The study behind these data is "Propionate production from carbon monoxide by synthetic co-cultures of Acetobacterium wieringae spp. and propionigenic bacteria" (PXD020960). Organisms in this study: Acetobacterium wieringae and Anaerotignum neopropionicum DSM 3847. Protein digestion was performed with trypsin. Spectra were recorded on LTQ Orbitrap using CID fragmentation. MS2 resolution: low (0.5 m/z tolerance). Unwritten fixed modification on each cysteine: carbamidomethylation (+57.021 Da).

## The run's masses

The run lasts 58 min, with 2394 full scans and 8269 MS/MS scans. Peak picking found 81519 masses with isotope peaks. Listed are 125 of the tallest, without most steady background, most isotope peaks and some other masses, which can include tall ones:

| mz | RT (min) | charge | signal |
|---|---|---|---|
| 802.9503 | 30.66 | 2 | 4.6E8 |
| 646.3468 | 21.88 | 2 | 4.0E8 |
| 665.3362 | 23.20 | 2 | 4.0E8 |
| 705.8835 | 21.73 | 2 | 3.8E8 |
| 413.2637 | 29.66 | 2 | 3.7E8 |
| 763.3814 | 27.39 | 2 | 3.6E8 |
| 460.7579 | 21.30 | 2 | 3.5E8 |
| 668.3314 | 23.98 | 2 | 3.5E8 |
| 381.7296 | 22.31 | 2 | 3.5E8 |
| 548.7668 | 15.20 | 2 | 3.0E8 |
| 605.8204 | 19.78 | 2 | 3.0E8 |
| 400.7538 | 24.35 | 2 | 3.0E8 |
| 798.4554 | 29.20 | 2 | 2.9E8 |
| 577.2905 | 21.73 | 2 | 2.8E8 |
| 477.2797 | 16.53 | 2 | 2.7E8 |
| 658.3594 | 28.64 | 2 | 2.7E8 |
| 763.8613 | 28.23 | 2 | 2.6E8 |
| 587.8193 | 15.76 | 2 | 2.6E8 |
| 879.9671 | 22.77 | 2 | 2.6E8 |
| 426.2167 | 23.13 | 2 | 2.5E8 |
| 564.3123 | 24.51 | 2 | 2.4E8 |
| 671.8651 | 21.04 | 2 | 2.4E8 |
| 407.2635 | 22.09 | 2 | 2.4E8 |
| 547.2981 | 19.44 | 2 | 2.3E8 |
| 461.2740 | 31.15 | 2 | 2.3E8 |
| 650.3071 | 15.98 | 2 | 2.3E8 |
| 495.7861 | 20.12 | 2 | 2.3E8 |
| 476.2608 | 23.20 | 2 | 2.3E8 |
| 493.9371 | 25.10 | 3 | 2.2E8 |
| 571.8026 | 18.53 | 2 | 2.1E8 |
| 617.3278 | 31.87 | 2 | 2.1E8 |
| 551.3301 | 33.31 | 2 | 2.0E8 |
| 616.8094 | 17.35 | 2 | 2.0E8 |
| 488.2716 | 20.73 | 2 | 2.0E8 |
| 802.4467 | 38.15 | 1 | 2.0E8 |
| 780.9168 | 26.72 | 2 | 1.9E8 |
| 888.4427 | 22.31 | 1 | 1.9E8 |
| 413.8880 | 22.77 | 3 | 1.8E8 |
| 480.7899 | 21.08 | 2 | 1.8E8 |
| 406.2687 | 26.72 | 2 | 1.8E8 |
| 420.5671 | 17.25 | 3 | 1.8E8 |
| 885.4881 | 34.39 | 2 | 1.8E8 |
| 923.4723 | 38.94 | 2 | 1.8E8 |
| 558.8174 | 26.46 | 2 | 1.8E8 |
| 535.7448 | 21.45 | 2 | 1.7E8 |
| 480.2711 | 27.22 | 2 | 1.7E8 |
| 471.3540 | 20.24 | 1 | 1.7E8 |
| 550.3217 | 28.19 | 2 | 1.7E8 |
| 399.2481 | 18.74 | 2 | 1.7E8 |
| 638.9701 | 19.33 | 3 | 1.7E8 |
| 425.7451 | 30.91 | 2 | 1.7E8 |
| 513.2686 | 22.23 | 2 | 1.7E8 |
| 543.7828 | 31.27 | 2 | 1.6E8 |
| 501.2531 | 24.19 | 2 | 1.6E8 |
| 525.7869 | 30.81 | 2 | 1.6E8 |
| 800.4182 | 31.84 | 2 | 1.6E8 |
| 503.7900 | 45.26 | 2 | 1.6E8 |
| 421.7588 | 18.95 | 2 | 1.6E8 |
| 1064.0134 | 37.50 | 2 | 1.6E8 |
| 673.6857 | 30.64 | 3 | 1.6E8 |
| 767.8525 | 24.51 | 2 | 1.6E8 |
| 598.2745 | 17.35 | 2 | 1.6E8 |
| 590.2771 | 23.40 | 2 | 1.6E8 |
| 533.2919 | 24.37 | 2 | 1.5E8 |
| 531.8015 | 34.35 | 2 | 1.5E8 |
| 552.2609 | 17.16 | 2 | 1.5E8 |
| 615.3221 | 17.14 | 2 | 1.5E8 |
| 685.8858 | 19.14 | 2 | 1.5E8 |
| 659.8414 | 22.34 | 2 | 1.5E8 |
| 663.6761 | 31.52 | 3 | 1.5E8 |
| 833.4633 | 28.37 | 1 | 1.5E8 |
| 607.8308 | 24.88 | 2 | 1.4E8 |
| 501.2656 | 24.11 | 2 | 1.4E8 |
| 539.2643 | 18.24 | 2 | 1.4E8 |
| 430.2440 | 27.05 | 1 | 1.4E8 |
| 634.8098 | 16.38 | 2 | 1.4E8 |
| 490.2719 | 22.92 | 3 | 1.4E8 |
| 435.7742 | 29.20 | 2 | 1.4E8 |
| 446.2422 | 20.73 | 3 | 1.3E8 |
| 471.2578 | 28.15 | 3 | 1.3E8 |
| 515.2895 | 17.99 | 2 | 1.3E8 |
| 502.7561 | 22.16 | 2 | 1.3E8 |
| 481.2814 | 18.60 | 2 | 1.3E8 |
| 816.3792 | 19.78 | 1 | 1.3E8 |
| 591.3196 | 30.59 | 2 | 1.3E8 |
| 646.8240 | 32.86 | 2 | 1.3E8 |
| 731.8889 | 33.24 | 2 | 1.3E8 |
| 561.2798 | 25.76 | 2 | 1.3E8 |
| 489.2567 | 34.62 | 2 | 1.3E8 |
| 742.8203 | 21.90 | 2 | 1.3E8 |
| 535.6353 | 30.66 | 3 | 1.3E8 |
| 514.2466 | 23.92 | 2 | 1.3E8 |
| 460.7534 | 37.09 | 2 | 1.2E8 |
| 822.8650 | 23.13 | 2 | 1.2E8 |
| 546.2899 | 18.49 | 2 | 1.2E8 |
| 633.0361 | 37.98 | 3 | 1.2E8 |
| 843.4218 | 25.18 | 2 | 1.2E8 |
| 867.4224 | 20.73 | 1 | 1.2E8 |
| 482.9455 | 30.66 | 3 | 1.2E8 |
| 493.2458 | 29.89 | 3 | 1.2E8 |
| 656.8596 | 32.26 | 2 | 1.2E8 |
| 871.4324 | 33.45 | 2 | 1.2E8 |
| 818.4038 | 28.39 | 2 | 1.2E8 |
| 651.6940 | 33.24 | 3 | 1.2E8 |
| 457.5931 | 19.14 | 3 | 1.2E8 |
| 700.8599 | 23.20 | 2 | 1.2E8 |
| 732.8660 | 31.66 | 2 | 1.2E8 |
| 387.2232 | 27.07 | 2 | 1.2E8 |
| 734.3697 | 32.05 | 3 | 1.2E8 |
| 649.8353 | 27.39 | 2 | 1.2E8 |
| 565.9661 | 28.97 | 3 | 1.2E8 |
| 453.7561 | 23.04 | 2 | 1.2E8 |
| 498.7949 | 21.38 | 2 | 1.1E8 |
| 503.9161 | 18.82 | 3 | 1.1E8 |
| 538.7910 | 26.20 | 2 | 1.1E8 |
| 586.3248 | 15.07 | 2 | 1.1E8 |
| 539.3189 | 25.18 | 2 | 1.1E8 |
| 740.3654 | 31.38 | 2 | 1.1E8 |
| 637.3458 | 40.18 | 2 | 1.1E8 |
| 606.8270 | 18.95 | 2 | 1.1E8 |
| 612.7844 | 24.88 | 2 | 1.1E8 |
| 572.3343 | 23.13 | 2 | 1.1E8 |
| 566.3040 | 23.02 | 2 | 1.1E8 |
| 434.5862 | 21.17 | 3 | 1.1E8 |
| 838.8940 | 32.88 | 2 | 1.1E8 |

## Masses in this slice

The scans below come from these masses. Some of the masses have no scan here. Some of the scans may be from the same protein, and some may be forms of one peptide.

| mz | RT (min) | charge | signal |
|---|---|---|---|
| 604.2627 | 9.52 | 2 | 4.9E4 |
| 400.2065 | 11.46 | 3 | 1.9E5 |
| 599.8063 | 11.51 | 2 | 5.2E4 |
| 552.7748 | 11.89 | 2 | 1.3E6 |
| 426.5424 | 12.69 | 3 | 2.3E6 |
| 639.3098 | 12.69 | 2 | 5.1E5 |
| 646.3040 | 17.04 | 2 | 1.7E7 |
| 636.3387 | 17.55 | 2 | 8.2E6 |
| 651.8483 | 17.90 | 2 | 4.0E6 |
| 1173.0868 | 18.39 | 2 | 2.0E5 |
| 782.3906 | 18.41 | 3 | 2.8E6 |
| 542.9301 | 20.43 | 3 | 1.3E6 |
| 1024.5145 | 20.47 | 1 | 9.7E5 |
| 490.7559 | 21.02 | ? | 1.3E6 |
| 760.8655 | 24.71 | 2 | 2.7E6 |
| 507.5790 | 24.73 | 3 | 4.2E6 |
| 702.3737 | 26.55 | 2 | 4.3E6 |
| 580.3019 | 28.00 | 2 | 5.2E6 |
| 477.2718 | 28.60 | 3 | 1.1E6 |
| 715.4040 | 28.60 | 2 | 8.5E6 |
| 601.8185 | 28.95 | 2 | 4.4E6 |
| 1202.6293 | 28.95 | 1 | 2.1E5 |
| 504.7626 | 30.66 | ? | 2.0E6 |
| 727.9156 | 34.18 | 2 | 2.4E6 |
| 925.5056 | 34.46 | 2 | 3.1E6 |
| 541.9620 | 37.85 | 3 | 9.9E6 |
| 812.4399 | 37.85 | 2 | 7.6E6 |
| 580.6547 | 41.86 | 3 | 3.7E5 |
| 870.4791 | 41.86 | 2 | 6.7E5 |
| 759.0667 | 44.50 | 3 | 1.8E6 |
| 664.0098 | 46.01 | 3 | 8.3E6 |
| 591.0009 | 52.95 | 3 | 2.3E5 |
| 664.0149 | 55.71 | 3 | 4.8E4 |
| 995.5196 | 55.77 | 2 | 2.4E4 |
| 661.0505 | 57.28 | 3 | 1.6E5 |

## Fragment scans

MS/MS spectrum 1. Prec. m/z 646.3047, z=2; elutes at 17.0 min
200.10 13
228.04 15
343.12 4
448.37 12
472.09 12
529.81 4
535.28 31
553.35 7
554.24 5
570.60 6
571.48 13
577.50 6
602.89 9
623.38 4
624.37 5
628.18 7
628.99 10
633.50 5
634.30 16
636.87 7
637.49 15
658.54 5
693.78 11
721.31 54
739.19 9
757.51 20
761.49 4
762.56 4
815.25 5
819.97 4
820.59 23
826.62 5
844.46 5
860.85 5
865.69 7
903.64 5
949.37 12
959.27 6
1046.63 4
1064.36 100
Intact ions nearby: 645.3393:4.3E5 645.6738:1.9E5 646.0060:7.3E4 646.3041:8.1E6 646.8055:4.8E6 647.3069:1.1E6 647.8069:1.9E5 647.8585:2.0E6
Call: NIDEVSVSDDAK
Est. probability: 0.99
Source protein: Methyl-accepting chemotaxis protein PctB (pctB, A0A136WFJ3, Anaerotignum neopropionicum)
Fragment assignments:
448.37  y(4)
535.28  y(5)
634.30  y(6)
721.31  y(7)
820.59  y(8)
949.37  y(9)
1064.36  y(10)
228.04  b(2)
343.12  b(3)
472.09  b(4)
571.48  b(5)
658.54  b(6)
757.51  b(7)
844.46  b(8)
959.27  b(9)
553.35  b(5)-18
739.19  b(7)-18
200.10  a(2) or y(2)-18
637.49  prec-18(2+)

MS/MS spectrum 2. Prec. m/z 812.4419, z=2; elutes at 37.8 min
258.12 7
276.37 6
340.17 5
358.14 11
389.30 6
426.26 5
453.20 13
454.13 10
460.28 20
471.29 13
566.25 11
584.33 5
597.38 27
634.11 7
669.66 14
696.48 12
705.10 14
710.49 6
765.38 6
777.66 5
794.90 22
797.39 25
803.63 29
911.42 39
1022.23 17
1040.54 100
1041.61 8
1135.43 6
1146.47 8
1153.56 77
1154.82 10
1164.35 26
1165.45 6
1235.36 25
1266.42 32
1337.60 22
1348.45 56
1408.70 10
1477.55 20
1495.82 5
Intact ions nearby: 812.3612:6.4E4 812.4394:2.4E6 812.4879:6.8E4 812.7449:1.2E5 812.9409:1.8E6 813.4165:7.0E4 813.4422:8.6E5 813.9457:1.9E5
Call: NTAALIENSLHAIEK
Est. probability: 0.99
Source protein: Methyl-accepting chemotaxis protein PctB (pctB, A0A136WFJ3, Anaerotignum neopropionicum)
Fragment assignments:
276.37  y(2)
389.30  y(3)
460.28  y(4)
597.38  y(5)
710.49  y(6)
797.39  y(7)
911.42  y(8)
1040.54  y(9)
1153.56  y(10)
1266.42  y(11)
634.11  y(11)(2+)
1337.60  y(12)
669.66  y(12)(2+)
1408.70  y(13)
705.10  y(13)(2+)
358.14  b(4)
471.29  b(5)
584.33  b(6)
1164.35  b(11)
1235.36  b(12)
1348.45  b(13)
1477.55  b(14)
258.12  y(2)-18
1135.43  y(10)-18
340.17  b(4)-18
453.20  b(5)-18
566.25  b(6)-18
1146.47  b(11)-18
803.63  prec-18(2+)
1041.61  y(9) M+1
1165.45  b(11) M+1

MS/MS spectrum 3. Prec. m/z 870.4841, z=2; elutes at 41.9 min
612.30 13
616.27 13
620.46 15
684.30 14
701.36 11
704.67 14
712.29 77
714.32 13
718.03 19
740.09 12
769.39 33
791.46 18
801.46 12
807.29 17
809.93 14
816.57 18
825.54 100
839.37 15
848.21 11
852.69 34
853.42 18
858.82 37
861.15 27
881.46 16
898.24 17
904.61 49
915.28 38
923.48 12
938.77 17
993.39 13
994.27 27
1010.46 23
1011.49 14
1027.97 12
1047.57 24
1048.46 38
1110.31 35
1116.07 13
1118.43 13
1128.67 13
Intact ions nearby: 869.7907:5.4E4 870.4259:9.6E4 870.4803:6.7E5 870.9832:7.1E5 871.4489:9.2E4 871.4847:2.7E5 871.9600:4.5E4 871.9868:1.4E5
Call: CGNANLATIIPNLQLK
Est. probability: 0.85
Source protein: Citramalate synthase (cimA, A0ABY6HE27)
Fragment assignments:
712.29  y(6)
825.54  y(7)
1110.31  y(10)
701.36  b(7)
915.28  b(9)
807.29  y(7)-18
898.24  b(9)-17
1010.46  b(10)-18
612.30  y(11)(2+) or b(6)-18
1011.49  b(10)-18 M+1

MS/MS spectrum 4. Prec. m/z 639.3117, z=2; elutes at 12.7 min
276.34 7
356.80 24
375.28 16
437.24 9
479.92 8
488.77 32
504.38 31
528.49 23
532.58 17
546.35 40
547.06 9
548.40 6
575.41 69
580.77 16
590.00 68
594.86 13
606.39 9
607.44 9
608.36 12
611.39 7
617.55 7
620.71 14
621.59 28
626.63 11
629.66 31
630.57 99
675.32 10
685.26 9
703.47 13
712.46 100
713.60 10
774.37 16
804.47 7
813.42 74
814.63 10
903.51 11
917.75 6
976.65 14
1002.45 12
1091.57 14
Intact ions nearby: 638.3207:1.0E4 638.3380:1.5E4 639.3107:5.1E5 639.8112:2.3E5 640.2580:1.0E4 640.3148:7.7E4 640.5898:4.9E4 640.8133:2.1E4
Call: VSDYTHAEVTR
Est. probability: 0.99
Source protein: HAMP domain-containing protein (FXB42_10260, A0A5D0WK57)
Fragment assignments:
276.34  y(2)
375.28  y(3)
504.38  y(4)
575.41  y(5)
712.46  y(6)
356.80  y(6)(2+)
813.42  y(7)
976.65  y(8)
488.77  y(8)(2+)
1091.57  y(9)
546.35  y(9)(2+)
590.00  y(10)(2+)
703.47  b(6)
774.37  b(7)
903.51  b(8)
1002.45  b(9)
479.92  y(8)-18(2+)
548.40  b(5)-18
437.24  a(4)
630.57  prec-18(2+)
713.60  y(6) M+1

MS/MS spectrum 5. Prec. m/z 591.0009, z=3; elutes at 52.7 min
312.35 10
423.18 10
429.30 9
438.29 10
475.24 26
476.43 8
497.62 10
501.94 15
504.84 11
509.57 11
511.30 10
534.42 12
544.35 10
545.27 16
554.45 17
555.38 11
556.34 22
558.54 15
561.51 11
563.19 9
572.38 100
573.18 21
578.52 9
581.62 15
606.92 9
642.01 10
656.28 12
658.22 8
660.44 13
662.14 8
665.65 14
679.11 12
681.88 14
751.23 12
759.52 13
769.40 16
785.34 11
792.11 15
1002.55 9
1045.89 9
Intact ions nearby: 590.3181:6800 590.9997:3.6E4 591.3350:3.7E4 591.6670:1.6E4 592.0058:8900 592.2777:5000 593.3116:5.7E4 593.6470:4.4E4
Call: STIIQLINEVDPSLTK
Est. probability: 0.90
Source protein: Citramalate synthase (cimA, A0ABY6HE27)
Fragment assignments:
545.27  y(5)
660.44  y(6)
759.52  y(7)
1002.55  y(9)
501.94  y(9)(2+)
558.54  y(10)(2+)
679.11  y(12)(2+)
792.11  y(14)(2+)
656.28  b(6)
769.40  b(7)
556.34  b(10)(2+)

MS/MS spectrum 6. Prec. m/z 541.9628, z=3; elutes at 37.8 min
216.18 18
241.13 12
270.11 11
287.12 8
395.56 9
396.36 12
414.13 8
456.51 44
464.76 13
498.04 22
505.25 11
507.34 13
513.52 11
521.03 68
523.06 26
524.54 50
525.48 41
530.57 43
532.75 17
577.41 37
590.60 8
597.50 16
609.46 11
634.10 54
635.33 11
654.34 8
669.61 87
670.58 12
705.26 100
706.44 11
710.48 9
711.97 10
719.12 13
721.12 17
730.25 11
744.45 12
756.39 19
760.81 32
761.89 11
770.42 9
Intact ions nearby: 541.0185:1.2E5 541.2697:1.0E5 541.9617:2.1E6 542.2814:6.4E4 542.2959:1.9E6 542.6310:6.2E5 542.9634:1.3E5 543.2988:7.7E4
The same neutral mass as scan 2, at another charge and at about the same time. The peaks in common include scan 2's y(5), y(6), y(11)(2+), y(12)(2+) and y(13)(2+).
Call: NTAALIENSLHAIEK
Est. probability: 0.99
Source protein: Methyl-accepting chemotaxis protein PctB (pctB, A0A136WFJ3, Anaerotignum neopropionicum)
Fragment assignments:
597.50  y(5)
710.48  y(6)
456.51  y(8)(2+)
521.03  y(9)(2+)
577.41  y(10)(2+)
634.10  y(11)(2+)
669.61  y(12)(2+)
705.26  y(13)(2+)
216.18  b(2)
287.12  b(3)
414.13  b(8)(2+)
270.11  b(3)-17
609.46  b(12)-18(2+)

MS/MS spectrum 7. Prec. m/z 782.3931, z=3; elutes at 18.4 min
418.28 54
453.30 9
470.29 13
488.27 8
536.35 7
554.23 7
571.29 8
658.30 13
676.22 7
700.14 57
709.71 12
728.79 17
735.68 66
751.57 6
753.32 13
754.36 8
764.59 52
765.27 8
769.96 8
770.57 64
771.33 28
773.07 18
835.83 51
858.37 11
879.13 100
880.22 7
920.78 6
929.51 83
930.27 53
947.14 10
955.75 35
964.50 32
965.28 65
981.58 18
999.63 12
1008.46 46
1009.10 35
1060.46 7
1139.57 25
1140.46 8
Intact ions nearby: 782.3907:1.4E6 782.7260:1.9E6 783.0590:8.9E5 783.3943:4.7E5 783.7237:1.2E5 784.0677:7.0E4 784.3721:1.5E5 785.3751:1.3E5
Call: GSGQSATSISAPQLSGKPSADPSSK
Est. probability: 0.90
Source protein: Stage 0 sporulation protein A homolog (FXB42_12955, A0A5D0WJM6)
Fragment assignments:
418.28  y(4)
1060.46  y(11)
700.14  y(14)(2+)
735.68  y(15)(2+)
835.83  y(17)(2+)
879.13  y(18)(2+)
929.51  y(19)(2+)
965.28  y(20)(2+)
1008.46  y(21)(2+)
488.27  b(6)
676.22  b(8)
964.50  b(21)(2+)
769.96  y(16)-18(2+)
999.63  y(21)-18(2+)
470.29  b(6)-18
571.29  b(7)-18
658.30  b(8)-18
858.37  b(10)-18

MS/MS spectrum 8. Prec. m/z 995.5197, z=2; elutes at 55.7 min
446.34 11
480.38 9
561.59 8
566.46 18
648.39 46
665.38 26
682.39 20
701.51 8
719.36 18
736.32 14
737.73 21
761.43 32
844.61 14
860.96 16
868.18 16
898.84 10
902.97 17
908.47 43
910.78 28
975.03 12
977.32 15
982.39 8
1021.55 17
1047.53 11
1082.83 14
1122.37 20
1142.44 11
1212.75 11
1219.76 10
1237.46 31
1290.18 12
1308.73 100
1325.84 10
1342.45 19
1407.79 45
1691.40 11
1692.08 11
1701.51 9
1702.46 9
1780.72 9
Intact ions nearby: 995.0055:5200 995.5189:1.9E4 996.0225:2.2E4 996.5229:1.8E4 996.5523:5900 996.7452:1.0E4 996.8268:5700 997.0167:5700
Call: NAIGNLVADTIM(ox)LSDSAIR
Est. probability: 0.99
Source protein: HAMP domain-containing protein (FXB42_10260, A0A5D0WK57)
Fragment assignments:
446.34  y(4)
648.39  y(6)
761.43  y(7)
908.47  y(8)
1021.55  y(9)
1122.37  y(10)
1237.46  y(11)
1308.73  y(12)
1407.79  y(13)
1692.08  y(16)
902.97  y(17)(2+)
682.39  b(7)
1082.83  b(11)
1219.76  y(11)-18
566.46  b(6)-17
665.38  b(7)-17
736.32  b(8)-17
1212.75  b(12)-17
1325.84  b(13)-17

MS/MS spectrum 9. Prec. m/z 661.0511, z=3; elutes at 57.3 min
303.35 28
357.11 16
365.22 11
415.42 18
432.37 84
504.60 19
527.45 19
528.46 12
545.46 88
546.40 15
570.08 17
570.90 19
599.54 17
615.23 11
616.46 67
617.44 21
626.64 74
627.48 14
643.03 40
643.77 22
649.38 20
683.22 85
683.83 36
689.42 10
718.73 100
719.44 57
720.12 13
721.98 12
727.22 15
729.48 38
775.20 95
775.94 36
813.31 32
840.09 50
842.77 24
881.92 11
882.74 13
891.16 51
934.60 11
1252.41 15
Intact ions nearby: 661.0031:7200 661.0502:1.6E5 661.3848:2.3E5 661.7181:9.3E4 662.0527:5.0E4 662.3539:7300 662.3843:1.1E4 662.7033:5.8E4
Call: ISGVSPADISVLLIALEQR
Est. probability: 0.99
Source protein: tRNA uridine 5-carboxymethylaminomethyl modification enzyme MnmG (mnmG, A0ABY6HEY9)
Fragment assignments:
303.35  y(2)
432.37  y(3)
545.46  y(4)
616.46  y(5)
729.48  y(6)
842.77  y(7)
813.31  y(15)(2+)
891.16  y(17)(2+)
934.60  y(18)(2+)
683.83  b(14)(2+)
775.94  b(16)(2+)
840.09  b(17)(2+)
415.42  y(3)-17
527.45  y(4)-18
599.54  y(5)-17
546.40  y(4) M+1
617.44  y(5) M+1

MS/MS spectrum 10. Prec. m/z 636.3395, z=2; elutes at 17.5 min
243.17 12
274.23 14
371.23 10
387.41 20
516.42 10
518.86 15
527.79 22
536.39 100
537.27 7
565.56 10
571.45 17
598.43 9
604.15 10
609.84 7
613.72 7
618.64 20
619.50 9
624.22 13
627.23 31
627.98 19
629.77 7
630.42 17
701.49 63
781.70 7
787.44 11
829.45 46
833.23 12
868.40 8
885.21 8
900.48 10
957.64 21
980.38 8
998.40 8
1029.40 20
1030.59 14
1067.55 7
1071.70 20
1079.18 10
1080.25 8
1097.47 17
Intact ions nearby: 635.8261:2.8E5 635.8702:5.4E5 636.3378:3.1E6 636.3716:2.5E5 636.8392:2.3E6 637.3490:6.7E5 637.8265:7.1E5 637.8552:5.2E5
Call: SINQQANEIVR
Est. probability: 0.99
Source protein: Methyl-accepting chemotaxis protein PctB (pctB, A0A136WFJ3, Anaerotignum neopropionicum)
Fragment assignments:
274.23  y(2)
387.41  y(3)
516.42  y(4)
630.42  y(5)
701.49  y(6)
829.45  y(7)
957.64  y(8)
1071.70  y(9)
536.39  y(9)(2+)
571.45  b(5)
868.40  b(8)-17
627.23  prec-18(2+)

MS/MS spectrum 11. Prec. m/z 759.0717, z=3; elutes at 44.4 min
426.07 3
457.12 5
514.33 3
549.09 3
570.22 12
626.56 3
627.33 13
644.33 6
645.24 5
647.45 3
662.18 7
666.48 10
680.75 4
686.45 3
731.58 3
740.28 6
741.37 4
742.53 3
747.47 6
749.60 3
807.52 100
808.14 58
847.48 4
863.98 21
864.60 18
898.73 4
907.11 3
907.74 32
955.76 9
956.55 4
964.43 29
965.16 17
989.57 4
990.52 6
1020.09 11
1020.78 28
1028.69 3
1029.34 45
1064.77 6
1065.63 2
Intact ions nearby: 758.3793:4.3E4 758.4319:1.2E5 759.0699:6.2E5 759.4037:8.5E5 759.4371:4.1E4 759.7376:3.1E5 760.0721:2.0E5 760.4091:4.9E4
Call: FAENSIPIEEVESVESIVKR
Est. probability: 0.90
Source protein: Ferredoxin-dependent glutamate synthase 1 (gltB_2, A0A136WEB2, Anaerotignum neopropionicum)
Fragment assignments:
731.58  y(6)
807.52  y(14)(2+)
863.98  y(15)(2+)
907.74  y(16)(2+)
964.43  y(17)(2+)
1029.34  y(18)(2+)
1064.77  y(19)(2+)
549.09  b(5)
662.18  b(6)
955.76  y(17)-18(2+)
1020.09  y(18)-18(2+)
644.33  b(6)-18

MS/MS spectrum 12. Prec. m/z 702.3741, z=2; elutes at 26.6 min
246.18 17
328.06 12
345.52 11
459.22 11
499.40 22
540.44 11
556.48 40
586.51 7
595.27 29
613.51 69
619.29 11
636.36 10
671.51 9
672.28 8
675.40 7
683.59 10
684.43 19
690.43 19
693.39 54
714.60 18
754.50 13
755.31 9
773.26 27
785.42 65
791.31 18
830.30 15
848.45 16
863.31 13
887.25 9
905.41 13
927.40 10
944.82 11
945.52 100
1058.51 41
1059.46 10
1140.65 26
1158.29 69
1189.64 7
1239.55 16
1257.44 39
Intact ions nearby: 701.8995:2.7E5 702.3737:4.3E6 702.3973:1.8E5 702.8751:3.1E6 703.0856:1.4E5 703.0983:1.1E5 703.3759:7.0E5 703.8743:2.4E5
Call: ITMLCATGGPGVVK
Est. probability: 0.99
Source protein: Aldehyde dehydrogenase EutE (sucD, A0A1F2PGT7)
Fragment assignments:
246.18  y(2)
345.52  y(3)
499.40  y(5)
556.48  y(6)
613.51  y(7)
714.60  y(8)
785.42  y(9)
945.52  y(10)
1058.51  y(11)
1189.64  y(12)
459.22  b(4)
619.29  b(5)
690.43  b(6)
791.31  b(7)
848.45  b(8)
905.41  b(9)
1257.44  b(13)
586.51  y(12)-18(2+)
328.06  b(3)-18
773.26  b(7)-18
830.30  b(8)-18
1140.65  b(12)-18
1239.55  b(13)-18
693.39  prec-18(2+)

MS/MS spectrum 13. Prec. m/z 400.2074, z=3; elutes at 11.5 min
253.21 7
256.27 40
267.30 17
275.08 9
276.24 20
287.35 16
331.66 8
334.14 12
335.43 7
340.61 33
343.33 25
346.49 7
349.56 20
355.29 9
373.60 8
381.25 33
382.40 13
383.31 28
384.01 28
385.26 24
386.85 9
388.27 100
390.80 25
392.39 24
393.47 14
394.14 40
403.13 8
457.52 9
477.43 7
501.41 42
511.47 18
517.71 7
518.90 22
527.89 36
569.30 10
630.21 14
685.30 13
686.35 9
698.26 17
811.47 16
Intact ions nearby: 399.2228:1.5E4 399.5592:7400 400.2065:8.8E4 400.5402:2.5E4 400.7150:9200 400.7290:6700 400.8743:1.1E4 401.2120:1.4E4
Call: GSEHSAEIIQK
Est. probability: 0.99
Source protein: Methyl-accepting chemotaxis protein PctB (pctB, A0A136WFJ3, Anaerotignum neopropionicum)
Fragment assignments:
275.08  y(2)
388.27  y(3)
501.41  y(4)
630.21  y(5)
527.89  y(9)(2+)
381.25  y(10)(3+)
569.30  b(6)
698.26  b(7)
349.56  b(7)(2+)
811.47  b(8)
276.24  b(6)-18(2+)
340.61  b(7)-18(2+)
517.71  b(10)-18(2+)

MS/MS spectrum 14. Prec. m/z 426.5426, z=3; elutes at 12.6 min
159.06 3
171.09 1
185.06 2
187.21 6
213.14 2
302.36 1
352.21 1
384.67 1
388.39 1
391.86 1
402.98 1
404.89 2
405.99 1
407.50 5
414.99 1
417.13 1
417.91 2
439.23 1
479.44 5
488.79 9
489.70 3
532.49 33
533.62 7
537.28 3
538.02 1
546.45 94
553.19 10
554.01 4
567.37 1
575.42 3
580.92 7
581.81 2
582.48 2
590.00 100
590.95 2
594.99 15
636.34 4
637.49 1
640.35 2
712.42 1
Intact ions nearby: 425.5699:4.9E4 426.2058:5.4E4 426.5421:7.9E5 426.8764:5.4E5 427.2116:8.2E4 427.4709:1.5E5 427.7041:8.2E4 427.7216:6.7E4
The same neutral mass as scan 4, in a different charge state and at about the same time. Shared peaks include scan 4's y(5), y(8)(2+), y(9)(2+) and y(10)(2+).
Call: VSDYTHAEVTR
Est. probability: 0.99
Source protein: HAMP domain-containing protein (FXB42_10260, A0A5D0WK57)
Fragment assignments:
575.42  y(5)
407.50  y(7)(2+)
488.79  y(8)(2+)
546.45  y(9)(2+)
590.00  y(10)(2+)
187.21  b(2)
537.28  y(9)-18(2+)
580.92  y(10)-18(2+)
159.06  a(2)

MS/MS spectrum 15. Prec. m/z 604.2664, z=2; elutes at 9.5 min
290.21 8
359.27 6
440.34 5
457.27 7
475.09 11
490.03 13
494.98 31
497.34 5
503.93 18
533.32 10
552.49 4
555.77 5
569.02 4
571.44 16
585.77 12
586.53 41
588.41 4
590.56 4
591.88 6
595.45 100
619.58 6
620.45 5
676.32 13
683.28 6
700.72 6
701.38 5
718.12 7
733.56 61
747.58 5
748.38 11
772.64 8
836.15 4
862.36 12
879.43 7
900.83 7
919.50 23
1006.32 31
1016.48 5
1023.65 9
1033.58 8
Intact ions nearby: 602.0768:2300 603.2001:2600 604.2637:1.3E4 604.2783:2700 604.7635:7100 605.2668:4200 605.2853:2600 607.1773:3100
Call: SNSGEGGESIDR
Est. probability: 0.99
Source protein: Ferredoxin-dependent glutamate synthase 1 (gltB_2, A0A136WEB2, Anaerotignum neopropionicum)
Fragment assignments:
290.21  y(2)
490.03  y(4)
676.32  y(6)
733.56  y(7)
862.36  y(8)
919.50  y(9)
1006.32  y(10)
503.93  y(10)(2+)
475.09  b(5)
718.12  b(8)
1033.58  b(11)
494.98  y(10)-18(2+)
457.27  b(5)-18
701.38  b(8)-17
1016.48  b(11)-17
595.45  prec-18(2+)

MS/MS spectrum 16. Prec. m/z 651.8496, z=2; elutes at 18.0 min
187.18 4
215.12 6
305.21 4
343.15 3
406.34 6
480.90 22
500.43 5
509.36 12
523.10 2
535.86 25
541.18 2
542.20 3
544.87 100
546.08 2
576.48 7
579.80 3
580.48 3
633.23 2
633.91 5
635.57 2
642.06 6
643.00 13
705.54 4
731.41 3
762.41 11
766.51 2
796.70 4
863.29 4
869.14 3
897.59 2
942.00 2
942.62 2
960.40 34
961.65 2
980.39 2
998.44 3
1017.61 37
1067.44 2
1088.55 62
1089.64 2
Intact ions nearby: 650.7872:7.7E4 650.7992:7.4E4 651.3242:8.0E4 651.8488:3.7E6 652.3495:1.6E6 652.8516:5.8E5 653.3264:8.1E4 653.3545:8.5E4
Call: TIAGPTGEGLTSAK
Est. probability: 0.99
Source protein: Aldehyde dehydrogenase EutE (sucD, A0A1F2PGT7)
Fragment assignments:
305.21  y(3)
406.34  y(4)
576.48  y(6)
705.54  y(7)
762.41  y(8)
863.29  y(9)
960.40  y(10)
480.90  y(10)(2+)
1017.61  y(11)
509.36  y(11)(2+)
1088.55  y(12)
544.87  y(12)(2+)
215.12  b(2)
343.15  b(4)
541.18  b(6)
897.59  b(10)
998.44  b(11)
535.86  y(12)-18(2+)
523.10  b(6)-18
580.48  b(7)-18
766.51  b(9)-18
980.39  b(11)-18
187.18  a(2)
643.00  prec-18(2+)
1089.64  y(12) M+1

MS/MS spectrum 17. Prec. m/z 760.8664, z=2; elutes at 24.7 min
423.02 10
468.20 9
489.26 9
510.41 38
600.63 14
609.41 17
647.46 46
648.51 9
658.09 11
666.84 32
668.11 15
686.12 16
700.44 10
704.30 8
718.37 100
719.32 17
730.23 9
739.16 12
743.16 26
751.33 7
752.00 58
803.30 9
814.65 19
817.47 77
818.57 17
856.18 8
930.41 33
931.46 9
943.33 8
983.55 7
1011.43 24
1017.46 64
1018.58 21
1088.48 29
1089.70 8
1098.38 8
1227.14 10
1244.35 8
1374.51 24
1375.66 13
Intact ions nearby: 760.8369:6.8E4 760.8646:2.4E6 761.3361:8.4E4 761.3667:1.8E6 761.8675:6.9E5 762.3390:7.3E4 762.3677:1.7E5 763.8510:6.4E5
Call: TSDEASLVAHSFEK
Est. probability: 0.99
Source protein: Methyl-accepting chemotaxis protein PctB (pctB, A0A136WFJ3, Anaerotignum neopropionicum)
Fragment assignments:
423.02  y(3)
510.41  y(4)
647.46  y(5)
718.37  y(6)
817.47  y(7)
930.41  y(8)
1017.46  y(9)
1088.48  y(10)
609.41  y(11)(2+)
666.84  y(12)(2+)
704.30  b(7)
803.30  b(8)
1011.43  b(10)
1098.38  b(11)
1374.51  b(13)
686.12  b(7)-18
983.55  a(10)
752.00  prec-18(2+)
648.51  y(5) M+1
719.32  y(6) M+1
818.57  y(7) M+1
931.46  y(8) M+1
1018.58  y(9) M+1
1375.66  b(13) M+1

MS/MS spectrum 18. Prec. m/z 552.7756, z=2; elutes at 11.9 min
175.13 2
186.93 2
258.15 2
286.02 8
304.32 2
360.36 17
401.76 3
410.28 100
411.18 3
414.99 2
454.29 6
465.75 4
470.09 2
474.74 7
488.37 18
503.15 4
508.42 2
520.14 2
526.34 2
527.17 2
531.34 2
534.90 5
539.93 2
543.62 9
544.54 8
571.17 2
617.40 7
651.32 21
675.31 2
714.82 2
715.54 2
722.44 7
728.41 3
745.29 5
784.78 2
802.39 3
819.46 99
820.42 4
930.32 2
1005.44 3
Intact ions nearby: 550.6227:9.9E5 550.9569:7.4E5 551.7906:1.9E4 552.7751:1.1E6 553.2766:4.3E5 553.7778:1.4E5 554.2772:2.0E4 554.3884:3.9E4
Call: VGEPAYQGQR
Est. probability: 0.99
Source protein: Stage 0 sporulation protein A homolog (FXB42_12955, A0A5D0WJM6)
Fragment assignments:
175.13  y(1)
360.36  y(3)
488.37  y(4)
651.32  y(5)
722.44  y(6)
819.46  y(7)
410.28  y(7)(2+)
474.74  y(8)(2+)
1005.44  y(9)
286.02  b(3)
454.29  b(5)
617.40  b(6)
745.29  b(7)
728.41  b(7)-17
258.15  a(3)
543.62  prec-18(2+)
820.42  y(7) M+1

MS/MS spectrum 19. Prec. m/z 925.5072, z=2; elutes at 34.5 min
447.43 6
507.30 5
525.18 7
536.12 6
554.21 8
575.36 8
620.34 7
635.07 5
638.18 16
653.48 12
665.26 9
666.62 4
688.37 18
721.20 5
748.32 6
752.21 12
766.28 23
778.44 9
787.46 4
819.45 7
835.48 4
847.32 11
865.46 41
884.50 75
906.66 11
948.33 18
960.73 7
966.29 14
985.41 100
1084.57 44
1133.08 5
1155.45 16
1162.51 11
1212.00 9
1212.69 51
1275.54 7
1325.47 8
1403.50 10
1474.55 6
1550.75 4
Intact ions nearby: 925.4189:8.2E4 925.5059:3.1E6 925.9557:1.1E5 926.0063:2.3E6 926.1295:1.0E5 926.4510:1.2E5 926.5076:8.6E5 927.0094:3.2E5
Call: M(ox)LTAILENIGIEEFLK
Est. probability: 0.60
Source protein: Helix-turn-helix domain-containing protein (LNN31_08085, A0ABY6HJ05), if the peptide is right
Fragment assignments:
536.12  y(4)
665.26  y(5)
778.44  y(6)
835.48  y(7)
948.33  y(8)
884.50  b(8)-18

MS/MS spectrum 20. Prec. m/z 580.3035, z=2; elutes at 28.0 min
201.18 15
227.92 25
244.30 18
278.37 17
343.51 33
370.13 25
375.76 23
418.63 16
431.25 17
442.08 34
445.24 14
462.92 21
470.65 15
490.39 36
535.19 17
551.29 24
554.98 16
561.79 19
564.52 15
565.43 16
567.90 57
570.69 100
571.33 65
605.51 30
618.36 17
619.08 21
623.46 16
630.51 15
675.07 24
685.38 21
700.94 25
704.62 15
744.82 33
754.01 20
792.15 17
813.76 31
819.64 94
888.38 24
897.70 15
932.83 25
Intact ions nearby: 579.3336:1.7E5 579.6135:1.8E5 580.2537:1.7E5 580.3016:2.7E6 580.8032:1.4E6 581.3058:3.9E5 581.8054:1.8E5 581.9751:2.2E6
Call: GIGIDVDDSIR
Est. probability: 0.95
Source protein: Aldehyde dehydrogenase EutE (sucD, A0A1F2PGT7)
Fragment assignments:
490.39  y(4)
605.51  y(5)
704.62  y(6)
819.64  y(7)
932.83  y(8)
571.33  prec-18(2+)

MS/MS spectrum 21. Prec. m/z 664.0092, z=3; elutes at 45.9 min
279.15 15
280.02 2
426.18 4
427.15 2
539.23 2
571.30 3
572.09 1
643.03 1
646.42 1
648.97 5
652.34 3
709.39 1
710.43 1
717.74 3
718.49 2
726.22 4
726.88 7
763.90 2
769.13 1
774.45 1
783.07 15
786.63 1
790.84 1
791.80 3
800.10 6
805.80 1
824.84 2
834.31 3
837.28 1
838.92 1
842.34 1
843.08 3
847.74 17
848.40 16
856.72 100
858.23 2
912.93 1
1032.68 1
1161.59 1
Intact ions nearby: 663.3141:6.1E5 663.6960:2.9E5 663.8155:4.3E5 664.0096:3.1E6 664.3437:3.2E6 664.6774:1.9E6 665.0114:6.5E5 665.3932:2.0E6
Call: no peptide assigned

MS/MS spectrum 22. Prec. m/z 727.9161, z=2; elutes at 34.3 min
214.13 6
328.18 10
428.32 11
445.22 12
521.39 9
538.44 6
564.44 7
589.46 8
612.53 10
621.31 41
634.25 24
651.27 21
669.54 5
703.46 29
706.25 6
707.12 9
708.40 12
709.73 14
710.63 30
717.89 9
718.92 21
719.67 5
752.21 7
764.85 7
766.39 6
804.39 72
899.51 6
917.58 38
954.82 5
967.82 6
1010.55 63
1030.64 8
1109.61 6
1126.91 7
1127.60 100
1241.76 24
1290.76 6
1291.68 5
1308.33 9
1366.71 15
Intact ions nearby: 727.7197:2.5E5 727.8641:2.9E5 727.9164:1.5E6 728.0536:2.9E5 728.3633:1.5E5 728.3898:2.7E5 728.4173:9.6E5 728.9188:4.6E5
Call: VNNPILTNTDLLK
Est. probability: 0.99
Source protein: Ferredoxin-dependent glutamate synthase 1 (gltB_2, A0A136WEB2, Anaerotignum neopropionicum)
Fragment assignments:
589.46  y(5)
703.46  y(6)
804.39  y(7)
917.58  y(8)
1030.64  y(9)
1127.60  y(10)
564.44  y(10)(2+)
1241.76  y(11)
621.31  y(11)(2+)
214.13  b(2)
328.18  b(3)
538.44  b(5)
651.27  b(6)
752.21  b(7)
899.51  y(8)-18
1109.61  y(10)-18
612.53  y(11)-18(2+)
669.54  y(12)-18(2+)
521.39  b(5)-17
634.25  b(6)-17
1290.76  b(12)-18
718.92  prec-18(2+)

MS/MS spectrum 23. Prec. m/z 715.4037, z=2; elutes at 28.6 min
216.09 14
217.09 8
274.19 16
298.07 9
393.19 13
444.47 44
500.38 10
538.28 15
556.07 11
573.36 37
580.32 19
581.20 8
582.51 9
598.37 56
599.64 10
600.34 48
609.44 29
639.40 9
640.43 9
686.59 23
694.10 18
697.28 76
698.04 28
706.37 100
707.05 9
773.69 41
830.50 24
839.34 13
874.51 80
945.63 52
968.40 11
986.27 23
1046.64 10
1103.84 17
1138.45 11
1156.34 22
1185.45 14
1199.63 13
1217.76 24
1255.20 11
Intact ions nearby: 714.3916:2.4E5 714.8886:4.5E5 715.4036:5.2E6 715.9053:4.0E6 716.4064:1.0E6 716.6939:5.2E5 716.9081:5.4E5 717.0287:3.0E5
Call: IVNGTATSLEGIVR
Est. probability: 0.99
Source protein: Methyl-accepting chemotaxis protein PctB (pctB, A0A136WFJ3, Anaerotignum neopropionicum)
Fragment assignments:
274.19  y(2)
444.47  y(4)
573.36  y(5)
686.59  y(6)
773.69  y(7)
874.51  y(8)
945.63  y(9)
1046.64  y(10)
1103.84  y(11)
1217.76  y(12)
609.44  y(12)(2+)
1199.63  y(12)-18
538.28  b(6)-18
639.40  b(7)-18
706.37  prec-18(2+)

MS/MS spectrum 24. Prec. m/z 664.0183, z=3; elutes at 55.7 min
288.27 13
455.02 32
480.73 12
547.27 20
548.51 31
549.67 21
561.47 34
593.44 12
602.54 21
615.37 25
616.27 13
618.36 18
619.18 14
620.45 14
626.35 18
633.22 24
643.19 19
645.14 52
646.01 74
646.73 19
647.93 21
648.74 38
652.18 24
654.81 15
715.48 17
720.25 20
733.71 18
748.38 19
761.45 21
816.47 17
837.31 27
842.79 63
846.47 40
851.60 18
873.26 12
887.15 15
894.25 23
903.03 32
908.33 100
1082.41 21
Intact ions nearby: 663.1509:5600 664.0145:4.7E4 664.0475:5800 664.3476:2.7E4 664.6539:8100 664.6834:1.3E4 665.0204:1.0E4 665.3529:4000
The same neutral mass as scan 8, at another charge and at about the same time. Shared peaks include scan 8's b(11), y(7), y(8) and y(17)(2+).
Call: NAIGNLVADTIM(ox)LSDSAIR
Est. probability: 0.99
Source protein: HAMP domain-containing protein (FXB42_10260, A0A5D0WK57)
Fragment assignments:
288.27  y(2)
761.45  y(7)
908.33  y(8)
455.02  y(8)(2+)
654.81  y(12)(2+)
846.47  y(16)(2+)
903.03  y(17)(2+)
1082.41  b(11)
615.37  b(12)(2+)
715.48  b(14)(2+)
816.47  b(16)(2+)
842.79  b(17)-18(2+)
561.47  y(5) or y(10)(2+)

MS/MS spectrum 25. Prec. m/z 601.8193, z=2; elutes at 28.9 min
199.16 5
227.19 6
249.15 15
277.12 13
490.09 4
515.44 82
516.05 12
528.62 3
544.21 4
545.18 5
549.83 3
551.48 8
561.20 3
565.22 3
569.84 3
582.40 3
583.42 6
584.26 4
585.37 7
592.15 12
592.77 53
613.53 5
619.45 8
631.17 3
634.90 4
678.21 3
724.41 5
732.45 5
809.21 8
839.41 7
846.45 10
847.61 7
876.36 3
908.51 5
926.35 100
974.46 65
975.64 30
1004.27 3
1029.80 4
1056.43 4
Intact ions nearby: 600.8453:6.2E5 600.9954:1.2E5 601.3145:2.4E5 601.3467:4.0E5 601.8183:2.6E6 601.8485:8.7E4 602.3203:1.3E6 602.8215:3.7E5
Call: YLSDYTTLVK
Est. probability: 0.99
Source protein: Methyl-accepting chemotaxis protein PctB (pctB, A0A136WFJ3, Anaerotignum neopropionicum)
Fragment assignments:
561.20  y(5)
724.41  y(6)
839.41  y(7)
926.35  y(8)
277.12  b(2)
1056.43  b(9)
544.21  y(5)-17
908.51  y(8)-18
249.15  a(2)
592.77  prec-18(2+)

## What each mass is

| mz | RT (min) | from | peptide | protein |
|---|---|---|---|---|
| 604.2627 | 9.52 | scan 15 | SNSGEGGESIDR | Ferredoxin-dependent glutamate synthase 1 (A0A136WEB2) |
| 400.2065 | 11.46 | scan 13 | GSEHSAEIIQK | pctB |
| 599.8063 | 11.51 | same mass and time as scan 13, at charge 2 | GSEHSAEIIQK | pctB |
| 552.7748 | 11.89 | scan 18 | VGEPAYQGQR | Stage 0 sporulation protein A homolog (A0A5D0WJM6) |
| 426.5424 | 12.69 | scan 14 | VSDYTHAEVTR | HAMP domain-containing protein (A0A5D0WK57) |
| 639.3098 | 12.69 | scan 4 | VSDYTHAEVTR | HAMP domain-containing protein (A0A5D0WK57) |
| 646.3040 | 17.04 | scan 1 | NIDEVSVSDDAK | pctB |
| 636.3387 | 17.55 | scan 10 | SINQQANEIVR | pctB |
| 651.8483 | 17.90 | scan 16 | TIAGPTGEGLTSAK | sucD |
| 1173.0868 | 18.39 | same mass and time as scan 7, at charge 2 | GSGQSATSISAPQLSGKPSADPSSK | Stage 0 sporulation protein A homolog (A0A5D0WJM6) |
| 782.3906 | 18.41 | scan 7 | GSGQSATSISAPQLSGKPSADPSSK | Stage 0 sporulation protein A homolog (A0A5D0WJM6) |
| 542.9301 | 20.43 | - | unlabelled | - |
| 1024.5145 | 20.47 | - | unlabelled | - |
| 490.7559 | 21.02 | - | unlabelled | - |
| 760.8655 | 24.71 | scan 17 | TSDEASLVAHSFEK | pctB |
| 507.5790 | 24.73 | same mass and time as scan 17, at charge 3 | TSDEASLVAHSFEK | pctB |
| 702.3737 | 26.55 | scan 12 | ITMLCATGGPGVVK | sucD |
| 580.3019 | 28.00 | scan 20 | GIGIDVDDSIR | sucD |
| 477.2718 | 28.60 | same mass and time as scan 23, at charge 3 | IVNGTATSLEGIVR | pctB |
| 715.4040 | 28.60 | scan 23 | IVNGTATSLEGIVR | pctB |
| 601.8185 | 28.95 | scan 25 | YLSDYTTLVK | pctB |
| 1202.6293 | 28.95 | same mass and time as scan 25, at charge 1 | YLSDYTTLVK | pctB |
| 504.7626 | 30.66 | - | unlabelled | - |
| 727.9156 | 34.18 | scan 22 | VNNPILTNTDLLK | Ferredoxin-dependent glutamate synthase 1 (A0A136WEB2) |
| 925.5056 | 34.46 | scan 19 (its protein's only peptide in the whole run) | M(ox)LTAILENIGIEEFLK (uncertain) | Helix-turn-helix domain-containing protein (A0ABY6HJ05), if the peptide is right (rests on one peptide) |
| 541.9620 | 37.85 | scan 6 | NTAALIENSLHAIEK | pctB |
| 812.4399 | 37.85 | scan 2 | NTAALIENSLHAIEK | pctB |
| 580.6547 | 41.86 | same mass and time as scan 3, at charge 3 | CGNANLATIIPNLQLK | cimA |
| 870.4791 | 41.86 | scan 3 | CGNANLATIIPNLQLK | cimA |
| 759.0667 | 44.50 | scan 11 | FAENSIPIEEVESVESIVKR | Ferredoxin-dependent glutamate synthase 1 (A0A136WEB2) |
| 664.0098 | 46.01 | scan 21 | unlabelled | - |
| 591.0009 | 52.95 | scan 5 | STIIQLINEVDPSLTK | cimA |
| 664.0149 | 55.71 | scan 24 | NAIGNLVADTIM(ox)LSDSAIR | HAMP domain-containing protein (A0A5D0WK57) |
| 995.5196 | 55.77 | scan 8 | NAIGNLVADTIM(ox)LSDSAIR | HAMP domain-containing protein (A0A5D0WK57) |
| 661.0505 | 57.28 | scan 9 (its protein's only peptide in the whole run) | ISGVSPADISVLLIALEQR | mnmG (rests on one peptide) |

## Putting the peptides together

- Scans 1, 2, 6, 10, 13, 17, 23 and 25: 7 peptides of Methyl-accepting chemotaxis protein PctB (pctB, A0A136WFJ3, Anaerotignum neopropionicum). These scans cover residues 38-48, 61-70, 236-247, 350-363, 569-583 and 587-611 of its 717 residues.
- Scans 3 and 5: 2 peptides of Citramalate synthase (cimA, A0ABY6HE27). These scans cover residues 240-255 and 337-352 of its 527 residues.
- Scans 4, 8, 14 and 24: 2 peptides of HAMP domain-containing protein (FXB42_10260, A0A5D0WK57). These scans cover residues 415-433 and 583-593 of its 1069 residues.
- Scans 7 and 18: 2 peptides of Stage 0 sporulation protein A homolog (FXB42_12955, A0A5D0WJM6). These scans cover residues 704-738 of its 996 residues.
- Scans 11, 15 and 22: 3 peptides of Ferredoxin-dependent glutamate synthase 1 (gltB_2, A0A136WEB2, Anaerotignum neopropionicum). These scans cover residues 563-575, 853-872 and 902-913 of its 1517 residues.
- Scans 12, 16 and 20: 3 peptides of Aldehyde dehydrogenase EutE (sucD, A0A1F2PGT7). These scans cover residues 217-230, 338-348 and 439-452 of its 469 residues.